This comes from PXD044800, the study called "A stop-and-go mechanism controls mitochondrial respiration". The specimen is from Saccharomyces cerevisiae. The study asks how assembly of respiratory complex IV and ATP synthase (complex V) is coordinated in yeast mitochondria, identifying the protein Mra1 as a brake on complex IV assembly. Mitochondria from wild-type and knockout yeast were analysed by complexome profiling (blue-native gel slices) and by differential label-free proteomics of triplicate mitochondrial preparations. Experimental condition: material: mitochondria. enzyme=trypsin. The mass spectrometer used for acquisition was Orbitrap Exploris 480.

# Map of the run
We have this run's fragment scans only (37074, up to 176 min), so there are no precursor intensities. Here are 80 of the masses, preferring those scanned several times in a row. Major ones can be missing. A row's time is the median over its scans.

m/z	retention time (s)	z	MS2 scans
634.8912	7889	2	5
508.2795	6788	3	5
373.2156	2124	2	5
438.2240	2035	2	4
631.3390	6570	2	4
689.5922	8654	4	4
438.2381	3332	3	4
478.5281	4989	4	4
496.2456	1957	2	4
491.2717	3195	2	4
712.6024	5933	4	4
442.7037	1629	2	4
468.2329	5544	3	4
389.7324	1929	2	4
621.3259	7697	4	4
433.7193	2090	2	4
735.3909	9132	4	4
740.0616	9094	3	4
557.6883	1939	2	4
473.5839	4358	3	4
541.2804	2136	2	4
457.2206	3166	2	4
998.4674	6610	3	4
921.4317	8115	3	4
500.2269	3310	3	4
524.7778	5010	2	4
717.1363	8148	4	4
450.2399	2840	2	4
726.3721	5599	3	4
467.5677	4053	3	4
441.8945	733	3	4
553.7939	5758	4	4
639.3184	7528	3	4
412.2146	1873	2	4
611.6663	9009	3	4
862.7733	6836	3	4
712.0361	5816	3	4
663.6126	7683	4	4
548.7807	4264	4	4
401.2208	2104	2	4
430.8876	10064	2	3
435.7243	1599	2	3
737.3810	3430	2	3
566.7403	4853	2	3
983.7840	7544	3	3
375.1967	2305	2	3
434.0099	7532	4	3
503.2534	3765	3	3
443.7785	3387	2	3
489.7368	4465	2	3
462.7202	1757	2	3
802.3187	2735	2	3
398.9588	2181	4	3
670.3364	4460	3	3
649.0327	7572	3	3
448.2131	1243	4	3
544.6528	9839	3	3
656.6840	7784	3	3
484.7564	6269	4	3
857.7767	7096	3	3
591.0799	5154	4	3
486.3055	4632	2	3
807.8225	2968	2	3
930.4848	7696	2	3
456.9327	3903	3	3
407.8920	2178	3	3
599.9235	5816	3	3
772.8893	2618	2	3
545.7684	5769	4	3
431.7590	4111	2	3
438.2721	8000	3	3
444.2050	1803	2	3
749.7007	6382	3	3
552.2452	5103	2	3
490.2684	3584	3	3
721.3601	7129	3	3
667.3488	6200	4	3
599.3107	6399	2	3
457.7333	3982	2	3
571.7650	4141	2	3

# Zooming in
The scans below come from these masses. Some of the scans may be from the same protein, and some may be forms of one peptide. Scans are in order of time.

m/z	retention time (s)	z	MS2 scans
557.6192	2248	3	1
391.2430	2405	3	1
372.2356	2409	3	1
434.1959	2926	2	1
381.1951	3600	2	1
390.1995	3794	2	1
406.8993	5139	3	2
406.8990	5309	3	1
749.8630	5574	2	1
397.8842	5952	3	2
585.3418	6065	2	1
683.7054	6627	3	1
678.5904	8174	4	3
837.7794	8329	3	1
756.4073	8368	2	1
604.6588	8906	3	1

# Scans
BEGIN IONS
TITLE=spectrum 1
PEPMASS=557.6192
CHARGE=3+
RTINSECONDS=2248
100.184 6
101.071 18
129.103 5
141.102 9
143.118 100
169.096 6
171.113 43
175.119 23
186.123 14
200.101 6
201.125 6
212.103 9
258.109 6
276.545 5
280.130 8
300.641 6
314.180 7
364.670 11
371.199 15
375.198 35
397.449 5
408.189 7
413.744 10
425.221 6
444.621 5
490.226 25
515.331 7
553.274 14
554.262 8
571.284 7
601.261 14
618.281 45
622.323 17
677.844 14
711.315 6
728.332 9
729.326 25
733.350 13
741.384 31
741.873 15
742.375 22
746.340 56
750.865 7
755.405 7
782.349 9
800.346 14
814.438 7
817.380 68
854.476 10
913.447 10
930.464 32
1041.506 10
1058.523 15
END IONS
Best match: AVEQK[Carbamidomethyl]QIAQQDAER (0.75); or something else (0.25)
Protein: Prohibitin-1 (PHB1, P40961), if the peptide is right
Marked peaks: 101.071 imm. Q | 143.118 a2 | 171.113 b2 | 175.119 y1 | 200.101 internal AQ | 258.109 internal EQ | 300.641 y5-18(2+) | 314.180 internal QK[Carbamidomethyl] | 364.670 y6-18(2+) | 371.199 b6(2+) | 375.198 y3 | 490.226 y4 | 571.284 internal EQK[Carbamidomethyl]Q | 601.261 y5-17 | 618.281 y5 | 622.323 y10(2+) | 677.844 y11-17(2+) | 728.332 y6-18 | 729.326 y6-17 | 741.384 b6 | 741.873 y12-18(2+) | 742.375 y12-18(2+) 13C | 746.340 y6 | 750.865 y12(2+) | 800.346 y7-17 | 817.380 y7 | 854.476 b7 | 913.447 y8-17 | 930.464 y8 | 1041.506 y9-17 | 1058.523 y9

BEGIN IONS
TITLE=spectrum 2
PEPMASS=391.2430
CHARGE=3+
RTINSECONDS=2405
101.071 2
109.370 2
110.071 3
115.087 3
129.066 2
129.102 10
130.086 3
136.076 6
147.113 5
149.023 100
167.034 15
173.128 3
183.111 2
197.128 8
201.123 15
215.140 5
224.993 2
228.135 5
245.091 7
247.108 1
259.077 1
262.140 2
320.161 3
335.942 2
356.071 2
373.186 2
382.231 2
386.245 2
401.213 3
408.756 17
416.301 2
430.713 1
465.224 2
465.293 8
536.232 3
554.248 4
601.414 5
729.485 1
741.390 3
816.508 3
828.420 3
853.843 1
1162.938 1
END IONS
Best match: EIISQK[Carbamidomethyl]IRK (0.90)
Protein: Prohibitin-1 (PHB1, P40961)
Marked peaks: 101.071 imm. Q | 129.102 y1-18 | 130.086 y1-17 | 147.113 y1 | 215.140 a2 | 408.756 y6(2+) | 416.301 y3 | 465.293 y7(2+) | 601.414 y4 | 816.508 y6

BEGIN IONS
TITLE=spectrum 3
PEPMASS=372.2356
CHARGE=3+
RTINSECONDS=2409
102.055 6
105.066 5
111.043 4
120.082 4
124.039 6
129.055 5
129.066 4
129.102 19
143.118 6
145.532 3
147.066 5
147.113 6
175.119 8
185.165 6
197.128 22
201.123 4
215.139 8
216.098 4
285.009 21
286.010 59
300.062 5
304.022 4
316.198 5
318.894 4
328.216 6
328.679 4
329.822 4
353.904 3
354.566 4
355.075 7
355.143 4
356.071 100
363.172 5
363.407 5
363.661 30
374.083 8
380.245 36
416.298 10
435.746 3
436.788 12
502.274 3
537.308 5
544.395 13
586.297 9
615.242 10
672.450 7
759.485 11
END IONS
Against scan 2, this peptide measures about 57.02 Da lighter. Recurring here: scan 2's y1 and y3. Moved by the same mass, divided by the ion's charge: that scan's y4 to 544.395, y6 to 759.485, y6(2+) to 380.245, y7(2+) to 436.788.
Best match: EIISQKIRK (0.99)
Protein: Prohibitin-1 (PHB1, P40961)
Marked peaks: 102.055 a1 | 129.102 y1-18 | 147.113 y1 | 215.139 a2 | 328.216 y5-17(2+) | 380.245 y6(2+) | 416.298 y3 | 436.788 y7(2+) | 544.395 y4 | 672.450 y5 | 759.485 y6

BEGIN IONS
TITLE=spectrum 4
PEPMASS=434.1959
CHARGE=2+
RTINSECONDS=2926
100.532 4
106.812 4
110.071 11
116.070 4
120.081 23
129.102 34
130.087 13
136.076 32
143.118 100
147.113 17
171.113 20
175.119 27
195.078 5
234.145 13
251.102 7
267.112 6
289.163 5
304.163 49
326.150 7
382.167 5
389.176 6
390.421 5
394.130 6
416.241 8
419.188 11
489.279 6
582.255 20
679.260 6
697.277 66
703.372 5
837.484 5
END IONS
Best match: GLDYDER (0.99)
Protein: Prohibitin-1 (PHB1, P40961)
Marked peaks: 136.076 imm. Y | 143.118 a2 | 171.113 b2 | 175.119 y1 | 304.163 y2 | 419.188 y3 | 582.255 y4 | 679.260 y5-18 | 697.277 y5

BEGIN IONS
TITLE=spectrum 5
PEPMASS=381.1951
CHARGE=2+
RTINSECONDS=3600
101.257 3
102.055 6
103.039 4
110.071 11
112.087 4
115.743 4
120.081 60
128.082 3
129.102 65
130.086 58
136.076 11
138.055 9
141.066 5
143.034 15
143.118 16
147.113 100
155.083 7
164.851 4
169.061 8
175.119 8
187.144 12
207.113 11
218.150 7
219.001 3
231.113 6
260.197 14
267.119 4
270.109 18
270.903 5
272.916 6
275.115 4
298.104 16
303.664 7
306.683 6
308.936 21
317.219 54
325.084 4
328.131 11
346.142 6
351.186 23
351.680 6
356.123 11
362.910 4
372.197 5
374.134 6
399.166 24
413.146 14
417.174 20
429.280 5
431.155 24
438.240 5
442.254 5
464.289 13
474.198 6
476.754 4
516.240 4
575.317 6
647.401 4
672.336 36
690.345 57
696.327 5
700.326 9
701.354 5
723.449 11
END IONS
Best match: AN[Ammonia-loss]EFGIK (0.75); or something else (0.25)
Protein: Prohibitin-1 (PHB1, P40961), if the peptide is right
Marked peaks: 102.055 imm. E | 120.081 imm. F | 129.102 y1-18 | 130.086 y1-17 | 141.066 a2 | 147.113 y1 | 169.061 b2 | 260.197 y2 | 270.109 a3 | 298.104 b3 | 317.219 y3 | 356.123 internal N[Ammonia-loss]EF-18 | 374.134 internal N[Ammonia-loss]EF | 431.155 internal N[Ammonia-loss]EFG | 464.289 y4 | 575.317 y5-18 | 672.336 y6-18 | 690.345 y6

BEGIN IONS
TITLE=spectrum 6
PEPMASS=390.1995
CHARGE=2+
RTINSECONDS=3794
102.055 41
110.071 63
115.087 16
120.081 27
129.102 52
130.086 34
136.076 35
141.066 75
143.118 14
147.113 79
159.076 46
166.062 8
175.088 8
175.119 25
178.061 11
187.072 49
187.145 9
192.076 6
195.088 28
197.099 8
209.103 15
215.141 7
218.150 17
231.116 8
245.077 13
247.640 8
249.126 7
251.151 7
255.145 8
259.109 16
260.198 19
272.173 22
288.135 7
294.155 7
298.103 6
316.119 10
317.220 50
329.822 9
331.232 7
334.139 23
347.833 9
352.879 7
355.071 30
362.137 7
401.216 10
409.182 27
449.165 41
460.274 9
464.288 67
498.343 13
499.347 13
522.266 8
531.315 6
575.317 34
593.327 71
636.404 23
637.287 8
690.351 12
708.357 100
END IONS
Best match: AN[Deamidated]EFGIK (0.99)
Protein: Prohibitin-1 (PHB1, P40961)
Marked peaks: 102.055 imm. E | 120.081 imm. F | 129.102 y1-18 | 130.086 y1-17 | 147.113 y1 | 159.076 a2 | 187.072 b2 | 245.077 internal N[Deamidated]E | 260.198 y2 | 298.103 b3-18 | 317.220 y3 | 334.139 internal EFG | 449.165 internal N[Deamidated]EFG | 464.288 y4 | 575.317 y5-18 | 593.327 y5 | 690.351 y6-18 | 708.357 y6

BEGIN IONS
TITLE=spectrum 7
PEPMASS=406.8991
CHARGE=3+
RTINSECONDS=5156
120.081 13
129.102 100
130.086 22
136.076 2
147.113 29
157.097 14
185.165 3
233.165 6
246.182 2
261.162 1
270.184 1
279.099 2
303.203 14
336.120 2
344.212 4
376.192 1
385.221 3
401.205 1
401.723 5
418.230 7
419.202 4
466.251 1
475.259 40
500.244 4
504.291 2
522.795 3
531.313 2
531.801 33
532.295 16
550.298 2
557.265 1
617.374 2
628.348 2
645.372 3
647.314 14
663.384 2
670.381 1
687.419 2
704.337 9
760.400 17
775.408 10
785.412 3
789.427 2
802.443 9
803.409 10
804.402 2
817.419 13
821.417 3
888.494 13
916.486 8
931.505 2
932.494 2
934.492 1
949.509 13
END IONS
Best match: GVIFDRIN[Deamidated]GVK (0.99)
Protein: Prohibitin-1 (PHB1, P40961)
Marked peaks: 120.081 imm. F | 129.102 a2 | 130.086 y1-17 | 147.113 y1 | 157.097 b2 | 233.165 internal IF-28 | 246.182 y2 | 261.162 internal IF | 270.184 b3 | 303.203 y3 | 344.212 y6(2+) | 385.221 internal DRI | 401.205 y4-17 | 401.723 y7(2+) | 418.230 y4 | 419.202 internal FDR | 466.251 y8-18(2+) | 475.259 y8(2+) | 500.244 internal DRIN[Deamidated] | 522.795 y9-18(2+) | 531.313 y5 | 531.801 y9(2+) | 687.419 y6 | 785.412 y7-17 | 802.443 y7 | 888.494 a8 | 916.486 b8 | 931.505 y8-18 | 949.509 y8

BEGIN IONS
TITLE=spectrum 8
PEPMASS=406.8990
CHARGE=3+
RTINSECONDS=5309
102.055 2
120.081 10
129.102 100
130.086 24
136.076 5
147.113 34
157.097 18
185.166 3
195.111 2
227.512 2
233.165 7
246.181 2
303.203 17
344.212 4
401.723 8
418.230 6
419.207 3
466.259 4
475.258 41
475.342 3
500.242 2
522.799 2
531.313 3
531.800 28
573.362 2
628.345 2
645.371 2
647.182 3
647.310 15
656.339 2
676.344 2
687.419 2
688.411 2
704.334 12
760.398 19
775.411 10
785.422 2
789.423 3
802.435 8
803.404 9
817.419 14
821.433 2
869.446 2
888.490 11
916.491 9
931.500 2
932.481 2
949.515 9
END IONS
The same precursor as scan 7, but 3 min later. Shared peaks include scan 7's y5, y6, y6(2+), y7, y7(2+), y8, y8(2+) and y9(2+).
Best match: GVIFDRIN[Deamidated]GVK (0.99)
Protein: Prohibitin-1 (PHB1, P40961)
Marked peaks: 120.081 imm. F | 129.102 a2 | 130.086 y1-17 | 147.113 y1 | 157.097 b2 | 246.181 y2 | 303.203 y3 | 344.212 y6(2+) | 401.723 y7(2+) | 418.230 y4 | 419.207 internal FDR | 466.259 y8-18(2+) | 475.258 y8(2+) | 522.799 y9-18(2+) | 531.313 y5 | 531.800 y9(2+) | 687.419 y6 | 785.422 y7-17 | 802.435 y7 | 888.490 a8 | 916.491 b8 | 931.500 y8-18 | 932.481 y8-17 | 949.515 y8

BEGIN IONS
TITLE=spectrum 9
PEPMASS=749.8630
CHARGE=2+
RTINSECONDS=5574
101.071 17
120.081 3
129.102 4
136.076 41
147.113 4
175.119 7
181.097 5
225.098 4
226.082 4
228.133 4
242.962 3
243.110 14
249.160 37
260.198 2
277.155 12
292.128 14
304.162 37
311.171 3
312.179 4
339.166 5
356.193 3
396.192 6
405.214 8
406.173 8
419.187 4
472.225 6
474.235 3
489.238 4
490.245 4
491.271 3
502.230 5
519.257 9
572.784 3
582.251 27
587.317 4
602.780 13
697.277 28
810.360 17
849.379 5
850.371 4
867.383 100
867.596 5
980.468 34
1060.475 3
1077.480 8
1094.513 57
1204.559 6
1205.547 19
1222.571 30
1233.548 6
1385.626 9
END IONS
Relative to scan 4, this peptide measures about 631.33 Da heavier. Shared peaks include that scan's y1, y2, y3, y4 and y5.
Best match: IYQNLGLDYDER (0.99)
Protein: Prohibitin-1 (PHB1, P40961)
Marked peaks: 101.071 imm. Q | 136.076 imm. Y | 175.119 y1 | 228.133 internal NL | 243.110 internal QN | 249.160 a2 | 277.155 b2 | 292.128 internal YQ | 304.162 y2 | 356.193 internal QNL | 405.214 b3 | 406.173 internal YQN | 419.187 y3 | 502.230 b4-17 | 519.257 b4 | 582.251 y4 | 602.780 y10-18(2+) | 697.277 y5 | 810.360 y6 | 849.379 y7-18 | 867.383 y7 | 980.468 y8 | 1077.480 y9-17 | 1094.513 y9 | 1204.559 y10-18 | 1205.547 y10-17 | 1222.571 y10 | 1385.626 y11

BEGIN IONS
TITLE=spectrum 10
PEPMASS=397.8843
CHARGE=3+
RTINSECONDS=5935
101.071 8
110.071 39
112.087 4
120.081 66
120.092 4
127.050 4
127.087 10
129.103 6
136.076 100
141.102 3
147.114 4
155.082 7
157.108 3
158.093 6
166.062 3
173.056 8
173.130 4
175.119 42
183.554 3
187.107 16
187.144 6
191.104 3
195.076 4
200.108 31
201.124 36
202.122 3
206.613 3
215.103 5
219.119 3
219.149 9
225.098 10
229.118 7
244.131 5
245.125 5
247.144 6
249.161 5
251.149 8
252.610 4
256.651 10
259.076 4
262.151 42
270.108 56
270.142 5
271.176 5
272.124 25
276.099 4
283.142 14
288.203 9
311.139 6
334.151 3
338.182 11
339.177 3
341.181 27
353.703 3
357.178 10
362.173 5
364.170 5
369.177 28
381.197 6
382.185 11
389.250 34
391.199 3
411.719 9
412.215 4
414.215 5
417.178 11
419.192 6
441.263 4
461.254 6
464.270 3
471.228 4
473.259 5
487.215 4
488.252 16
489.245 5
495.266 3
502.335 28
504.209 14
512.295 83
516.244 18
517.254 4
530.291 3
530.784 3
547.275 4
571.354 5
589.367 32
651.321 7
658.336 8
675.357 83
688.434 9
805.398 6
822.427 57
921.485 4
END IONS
Best match: DLQM[Oxidation]VSLTLR (0.99)
Protein: Prohibitin-1 (PHB1, P40961)
Marked peaks: 101.071 imm. Q | 112.087 imm. R-17 | 157.108 y1-18 | 158.093 y1-17 | 175.119 y1 | 201.124 a2 | 229.118 b2 | 271.176 y2-17 | 288.203 y2 | 357.178 b3 | 389.250 y3 | 473.259 y8-18(2+) | 502.335 y4 | 504.209 b4 | 571.354 y5-18 | 589.367 y5 | 688.434 y6

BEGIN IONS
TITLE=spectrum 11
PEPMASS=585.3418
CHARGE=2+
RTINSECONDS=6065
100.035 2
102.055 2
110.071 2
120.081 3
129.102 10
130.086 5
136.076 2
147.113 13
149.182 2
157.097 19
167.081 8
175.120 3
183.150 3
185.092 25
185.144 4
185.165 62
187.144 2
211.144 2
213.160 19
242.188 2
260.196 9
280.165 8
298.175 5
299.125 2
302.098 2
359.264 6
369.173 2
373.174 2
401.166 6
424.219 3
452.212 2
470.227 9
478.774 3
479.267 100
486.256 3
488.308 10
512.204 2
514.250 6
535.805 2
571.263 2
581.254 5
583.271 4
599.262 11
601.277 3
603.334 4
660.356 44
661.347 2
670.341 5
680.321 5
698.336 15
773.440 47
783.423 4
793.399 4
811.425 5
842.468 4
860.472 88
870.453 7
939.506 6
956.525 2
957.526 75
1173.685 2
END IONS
Best match: VLPSIGN[Deamidated]EVLK (0.99)
Protein: Prohibitin-1 (PHB1, P40961)
Marked peaks: 102.055 imm. E | 129.102 y1-18 | 130.086 y1-17 | 147.113 y1 | 157.097 internal PS-28 | 167.081 internal PS-18 | 183.150 internal LP-28 | 185.092 internal PS | 185.165 a2 | 211.144 internal LP | 213.160 b2 | 242.188 y2-18 | 260.196 y2 | 280.165 internal LPS-18 | 298.175 internal LPS | 302.098 internal GN[Deamidated]E | 359.264 y3 | 373.174 internal SIGN[Deamidated] | 401.166 internal GN[Deamidated]EV | 470.227 internal PSIGN[Deamidated] | 479.267 y9(2+) | 488.308 y4 | 535.805 y10(2+) | 603.334 y5 | 660.356 y6 | 773.440 y7 | 783.423 a8 | 811.425 b8 | 842.468 y8-18 | 860.472 y8 | 939.506 y9-18 | 957.526 y9

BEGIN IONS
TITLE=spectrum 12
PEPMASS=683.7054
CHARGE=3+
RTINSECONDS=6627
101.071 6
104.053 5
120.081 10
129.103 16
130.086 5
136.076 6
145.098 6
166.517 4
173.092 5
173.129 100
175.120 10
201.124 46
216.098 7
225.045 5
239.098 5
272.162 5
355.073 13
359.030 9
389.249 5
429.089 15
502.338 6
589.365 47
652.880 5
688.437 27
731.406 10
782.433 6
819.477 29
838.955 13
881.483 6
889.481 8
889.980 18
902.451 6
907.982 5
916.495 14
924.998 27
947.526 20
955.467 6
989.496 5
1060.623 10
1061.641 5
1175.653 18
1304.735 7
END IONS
Against scan 10, the neutral mass is about 857.46 Da heavier. Shared peaks include that scan's y1, y3, y4, y5 and y6.
Best match: SIATNTGTKDLQMVSLTLR (0.99)
Protein: Prohibitin-1 (PHB1, P40961)
Marked peaks: 101.071 imm. Q | 104.053 imm. M | 145.098 internal AT-28 | 173.092 internal AT | 173.129 a2 | 175.120 y1 | 201.124 b2 | 216.098 internal TN | 272.162 b3 | 389.249 y3 | 502.338 y4 | 589.365 y5 | 688.437 y6 | 731.406 y13(2+) | 819.477 y7 | 838.955 y15(2+) | 889.481 y16(2+) | 916.495 y17-17(2+) | 924.998 y17(2+) | 947.526 y8 | 989.496 b10 | 1060.623 y9 | 1175.653 y10

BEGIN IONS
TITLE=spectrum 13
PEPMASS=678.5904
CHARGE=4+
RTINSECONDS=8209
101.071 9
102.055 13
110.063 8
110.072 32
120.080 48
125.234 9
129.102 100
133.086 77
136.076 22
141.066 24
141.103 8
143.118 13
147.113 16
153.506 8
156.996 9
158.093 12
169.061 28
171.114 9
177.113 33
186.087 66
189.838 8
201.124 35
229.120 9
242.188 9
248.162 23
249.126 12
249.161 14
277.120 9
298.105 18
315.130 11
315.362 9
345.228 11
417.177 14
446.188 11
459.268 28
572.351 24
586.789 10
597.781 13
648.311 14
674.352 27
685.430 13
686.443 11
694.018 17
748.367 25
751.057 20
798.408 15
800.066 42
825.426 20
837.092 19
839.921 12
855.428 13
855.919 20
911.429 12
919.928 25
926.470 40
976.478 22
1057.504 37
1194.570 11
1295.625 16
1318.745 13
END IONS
Best match: ANEFGIKLEDVSITHMTFGPEFTK (0.99)
Protein: Prohibitin-1 (PHB1, P40961)
Marked peaks: 102.055 imm. E | 110.072 imm. H | 120.080 imm. F | 129.102 y1-18 | 143.118 internal GI-28 | 147.113 y1 | 158.093 a2 | 169.061 b2-17 | 171.114 internal GI | 186.087 b2 | 201.124 internal SI | 242.188 internal IK | 248.162 y2 | 249.126 internal TF | 277.120 internal EF | 298.105 b3-17 | 315.130 b3 | 597.781 y10(2+) | 648.311 y11(2+) | 694.018 y18(3+) | 748.367 y13(2+) | 825.426 y7 | 855.428 y15(2+) | 911.429 y16-17(2+) | 919.928 y16(2+) | 926.470 y8 | 976.478 y17(2+) | 1057.504 y9 | 1194.570 y10 | 1295.625 y11

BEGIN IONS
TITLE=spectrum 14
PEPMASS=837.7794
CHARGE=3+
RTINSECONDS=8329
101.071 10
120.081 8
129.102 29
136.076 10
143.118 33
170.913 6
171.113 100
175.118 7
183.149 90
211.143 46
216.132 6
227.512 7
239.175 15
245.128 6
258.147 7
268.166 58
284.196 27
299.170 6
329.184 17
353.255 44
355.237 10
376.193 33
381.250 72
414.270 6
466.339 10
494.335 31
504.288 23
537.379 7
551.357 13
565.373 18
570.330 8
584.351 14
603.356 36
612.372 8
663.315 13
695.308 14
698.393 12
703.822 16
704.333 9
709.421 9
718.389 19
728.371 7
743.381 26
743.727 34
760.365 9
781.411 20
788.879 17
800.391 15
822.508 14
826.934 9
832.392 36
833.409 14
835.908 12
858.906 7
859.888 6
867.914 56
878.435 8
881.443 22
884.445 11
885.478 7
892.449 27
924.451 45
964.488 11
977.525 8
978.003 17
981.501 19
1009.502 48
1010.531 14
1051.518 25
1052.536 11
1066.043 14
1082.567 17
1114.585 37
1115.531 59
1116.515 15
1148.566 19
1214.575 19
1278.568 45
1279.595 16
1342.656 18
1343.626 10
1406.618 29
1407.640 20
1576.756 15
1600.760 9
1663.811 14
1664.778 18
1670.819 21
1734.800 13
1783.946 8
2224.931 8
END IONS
Best match: VALPIGIIASGIQYSM[Oxidation]YDVKGGSR (0.99)
Protein: Prohibitin-1 (PHB1, P40961)
Marked peaks: 101.071 imm. Q | 136.076 imm. Y | 143.118 a2 | 171.113 b2 | 175.118 y1 | 183.149 internal LP-28 | 211.143 internal LP | 245.128 y2-17 | 258.147 internal SGI | 268.166 internal PIG | 284.196 b3 | 299.170 internal GIQ | 329.184 internal IASG | 353.255 a4 | 355.237 internal GIIA | 376.193 y4 | 381.250 b4 | 466.339 a5 | 494.335 b5 | 504.288 y5 | 551.357 b6 | 565.373 internal PIGIIA | 603.356 y6 | 695.308 y12-17(2+) | 703.822 y12(2+) | 718.389 y7 | 743.381 y21(3+) | 760.365 y13(2+) | 788.879 y14(2+) | 800.391 y15-64(2+) | 832.392 y15(2+) | 835.908 y16-64(2+) | 858.906 y16-18(2+) | 867.914 y16(2+) | 881.443 y8 | 892.449 y17-64(2+) | 924.451 y17(2+) | 964.488 y9-64 | 1009.502 y19(2+) | 1051.518 y10-64 | 1066.043 y20(2+) | 1082.567 y21-64(2+) | 1114.585 y21(2+) | 1115.531 y10 | 1214.575 y11-64 | 1278.568 y11 | 1406.618 y12 | 1576.756 y14 | 1670.819 y16-64 | 1734.800 y16

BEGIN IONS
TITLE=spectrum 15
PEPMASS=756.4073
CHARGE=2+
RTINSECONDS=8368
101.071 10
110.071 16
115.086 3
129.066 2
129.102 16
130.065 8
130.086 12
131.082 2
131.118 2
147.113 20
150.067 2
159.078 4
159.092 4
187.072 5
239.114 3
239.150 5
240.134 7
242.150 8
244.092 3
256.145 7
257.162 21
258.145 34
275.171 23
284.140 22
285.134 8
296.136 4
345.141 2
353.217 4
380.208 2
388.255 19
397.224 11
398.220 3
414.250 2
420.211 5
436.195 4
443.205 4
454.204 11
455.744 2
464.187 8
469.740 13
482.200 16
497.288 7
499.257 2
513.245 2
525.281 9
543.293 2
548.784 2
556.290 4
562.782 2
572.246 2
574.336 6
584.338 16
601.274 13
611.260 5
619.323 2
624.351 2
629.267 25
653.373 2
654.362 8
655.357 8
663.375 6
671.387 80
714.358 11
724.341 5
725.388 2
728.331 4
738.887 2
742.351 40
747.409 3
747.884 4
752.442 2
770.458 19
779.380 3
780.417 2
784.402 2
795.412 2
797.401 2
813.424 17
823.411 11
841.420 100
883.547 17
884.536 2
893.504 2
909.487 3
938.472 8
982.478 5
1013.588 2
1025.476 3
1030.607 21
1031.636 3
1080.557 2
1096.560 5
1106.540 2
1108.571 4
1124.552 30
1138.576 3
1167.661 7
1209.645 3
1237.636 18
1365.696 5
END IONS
Best match: GEGTHFLVPWLQK (0.99)
Protein: Prohibitin-1 (PHB1, P40961)
Marked peaks: 101.071 imm. Q | 110.071 imm. H | 129.102 y1-18 | 130.086 y1-17 | 147.113 y1 | 159.078 a2 | 159.092 imm. W | 187.072 b2 | 239.114 internal TH | 242.150 internal LQ | 244.092 b3 | 256.145 internal PW-28 | 257.162 y2-18 | 258.145 y2-17 | 275.171 y2 | 284.140 internal PW | 285.134 internal HF | 296.136 internal GTH | 345.141 b4 | 388.255 y3 | 397.224 internal PWL | 398.220 internal HFL | 443.205 internal GTHF | 454.204 a5 | 464.187 b5-18 | 469.740 b9(2+) | 482.200 b5 | 497.288 internal HFLV | 525.281 internal PWLQ | 562.782 b10(2+) | 574.336 y4 | 584.338 y9(2+) | 601.274 a6 | 611.260 b6-18 | 619.323 b11(2+) | 629.267 b6 | 654.362 y5-17 | 663.375 y11(2+) | 671.387 y5 | 714.358 a7 | 724.341 b7-18 | 742.351 b7 | 747.884 prec-17(2+) | 770.458 y6 | 813.424 a8 | 823.411 b8-18 | 841.420 b8 | 883.547 y7 | 938.472 b9 | 1013.588 y8-17 | 1030.607 y8 | 1096.560 a10 | 1106.540 b10-18 | 1124.552 b10 | 1167.661 y9 | 1209.645 a11 | 1237.636 b11 | 1365.696 b12

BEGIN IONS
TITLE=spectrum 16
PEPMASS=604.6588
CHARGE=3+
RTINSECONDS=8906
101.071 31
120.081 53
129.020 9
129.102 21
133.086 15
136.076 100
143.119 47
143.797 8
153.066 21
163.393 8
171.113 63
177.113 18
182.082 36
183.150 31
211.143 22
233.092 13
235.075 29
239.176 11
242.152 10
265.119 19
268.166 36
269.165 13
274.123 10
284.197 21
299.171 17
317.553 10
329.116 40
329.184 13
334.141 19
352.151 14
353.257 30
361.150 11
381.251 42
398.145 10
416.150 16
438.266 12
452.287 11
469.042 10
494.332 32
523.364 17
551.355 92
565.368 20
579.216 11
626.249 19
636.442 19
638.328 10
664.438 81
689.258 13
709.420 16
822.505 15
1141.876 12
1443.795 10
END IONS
Against scan 14, the neutral mass is about 699.36 Da lighter. The peaks in common include scan 14's b2, b3, b4, b5 and b6. Shifted by that mass: that scan's y8 to 182.082 (y1 here), y11 to 579.216 (y4 here).
Best match: VALPIGIIASGIQYSM[Oxidation]Y (0.99)
Protein: Prohibitin-1 (PHB1, P40961)
Marked peaks: 101.071 imm. Q | 136.076 imm. Y | 143.119 a2 | 171.113 b2 | 182.082 y1 | 183.150 internal LP-28 | 211.143 internal LP | 235.075 internal SM[Oxidation] | 242.152 internal IQ | 265.119 y2-64 | 268.166 internal PIG | 284.197 b3 | 299.171 internal GIQ | 329.116 y2 | 329.184 internal IASG | 352.151 y3-64 | 353.257 a4 | 381.251 b4 | 416.150 y3 | 494.332 b5 | 523.364 a6 | 551.355 b6 | 565.368 internal PIGIIA | 579.216 y4 | 636.442 a7 | 664.438 b7 | 689.258 y5-18

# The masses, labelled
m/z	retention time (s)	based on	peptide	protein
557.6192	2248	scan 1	AVEQK[Carbamidomethyl]QIAQQDAER (uncertain)	PHB1, if the peptide is right
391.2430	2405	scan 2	EIISQK[Carbamidomethyl]IRK	PHB1
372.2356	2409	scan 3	EIISQKIRK	PHB1
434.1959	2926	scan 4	GLDYDER	PHB1
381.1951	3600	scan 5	AN[Ammonia-loss]EFGIK (uncertain)	PHB1, if the peptide is right
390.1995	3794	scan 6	AN[Deamidated]EFGIK	PHB1
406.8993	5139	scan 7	GVIFDRIN[Deamidated]GVK	PHB1
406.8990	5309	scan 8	GVIFDRIN[Deamidated]GVK	PHB1
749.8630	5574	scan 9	IYQNLGLDYDER	PHB1
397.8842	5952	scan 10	DLQM[Oxidation]VSLTLR	PHB1
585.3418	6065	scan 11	VLPSIGN[Deamidated]EVLK	PHB1
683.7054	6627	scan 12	SIATNTGTKDLQMVSLTLR	PHB1
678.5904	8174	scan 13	ANEFGIKLEDVSITHMTFGPEFTK	PHB1
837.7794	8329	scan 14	VALPIGIIASGIQYSM[Oxidation]YDVKGGSR	PHB1
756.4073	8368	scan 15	GEGTHFLVPWLQK	PHB1
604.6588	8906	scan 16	VALPIGIIASGIQYSM[Oxidation]Y	PHB1

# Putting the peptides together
- Scans 2, 3, 4, 6, 7, 8, 9, 10, 11, 12, 13, 14, 15 and 16: 12 peptides of Prohibitin-1 (PHB1, P40961). These scans cover residues 14-48, 53-65, 77-95, 108-130, 146-154 and 160-183 of its 287 residues. Scans 1 and 5 may belong here too.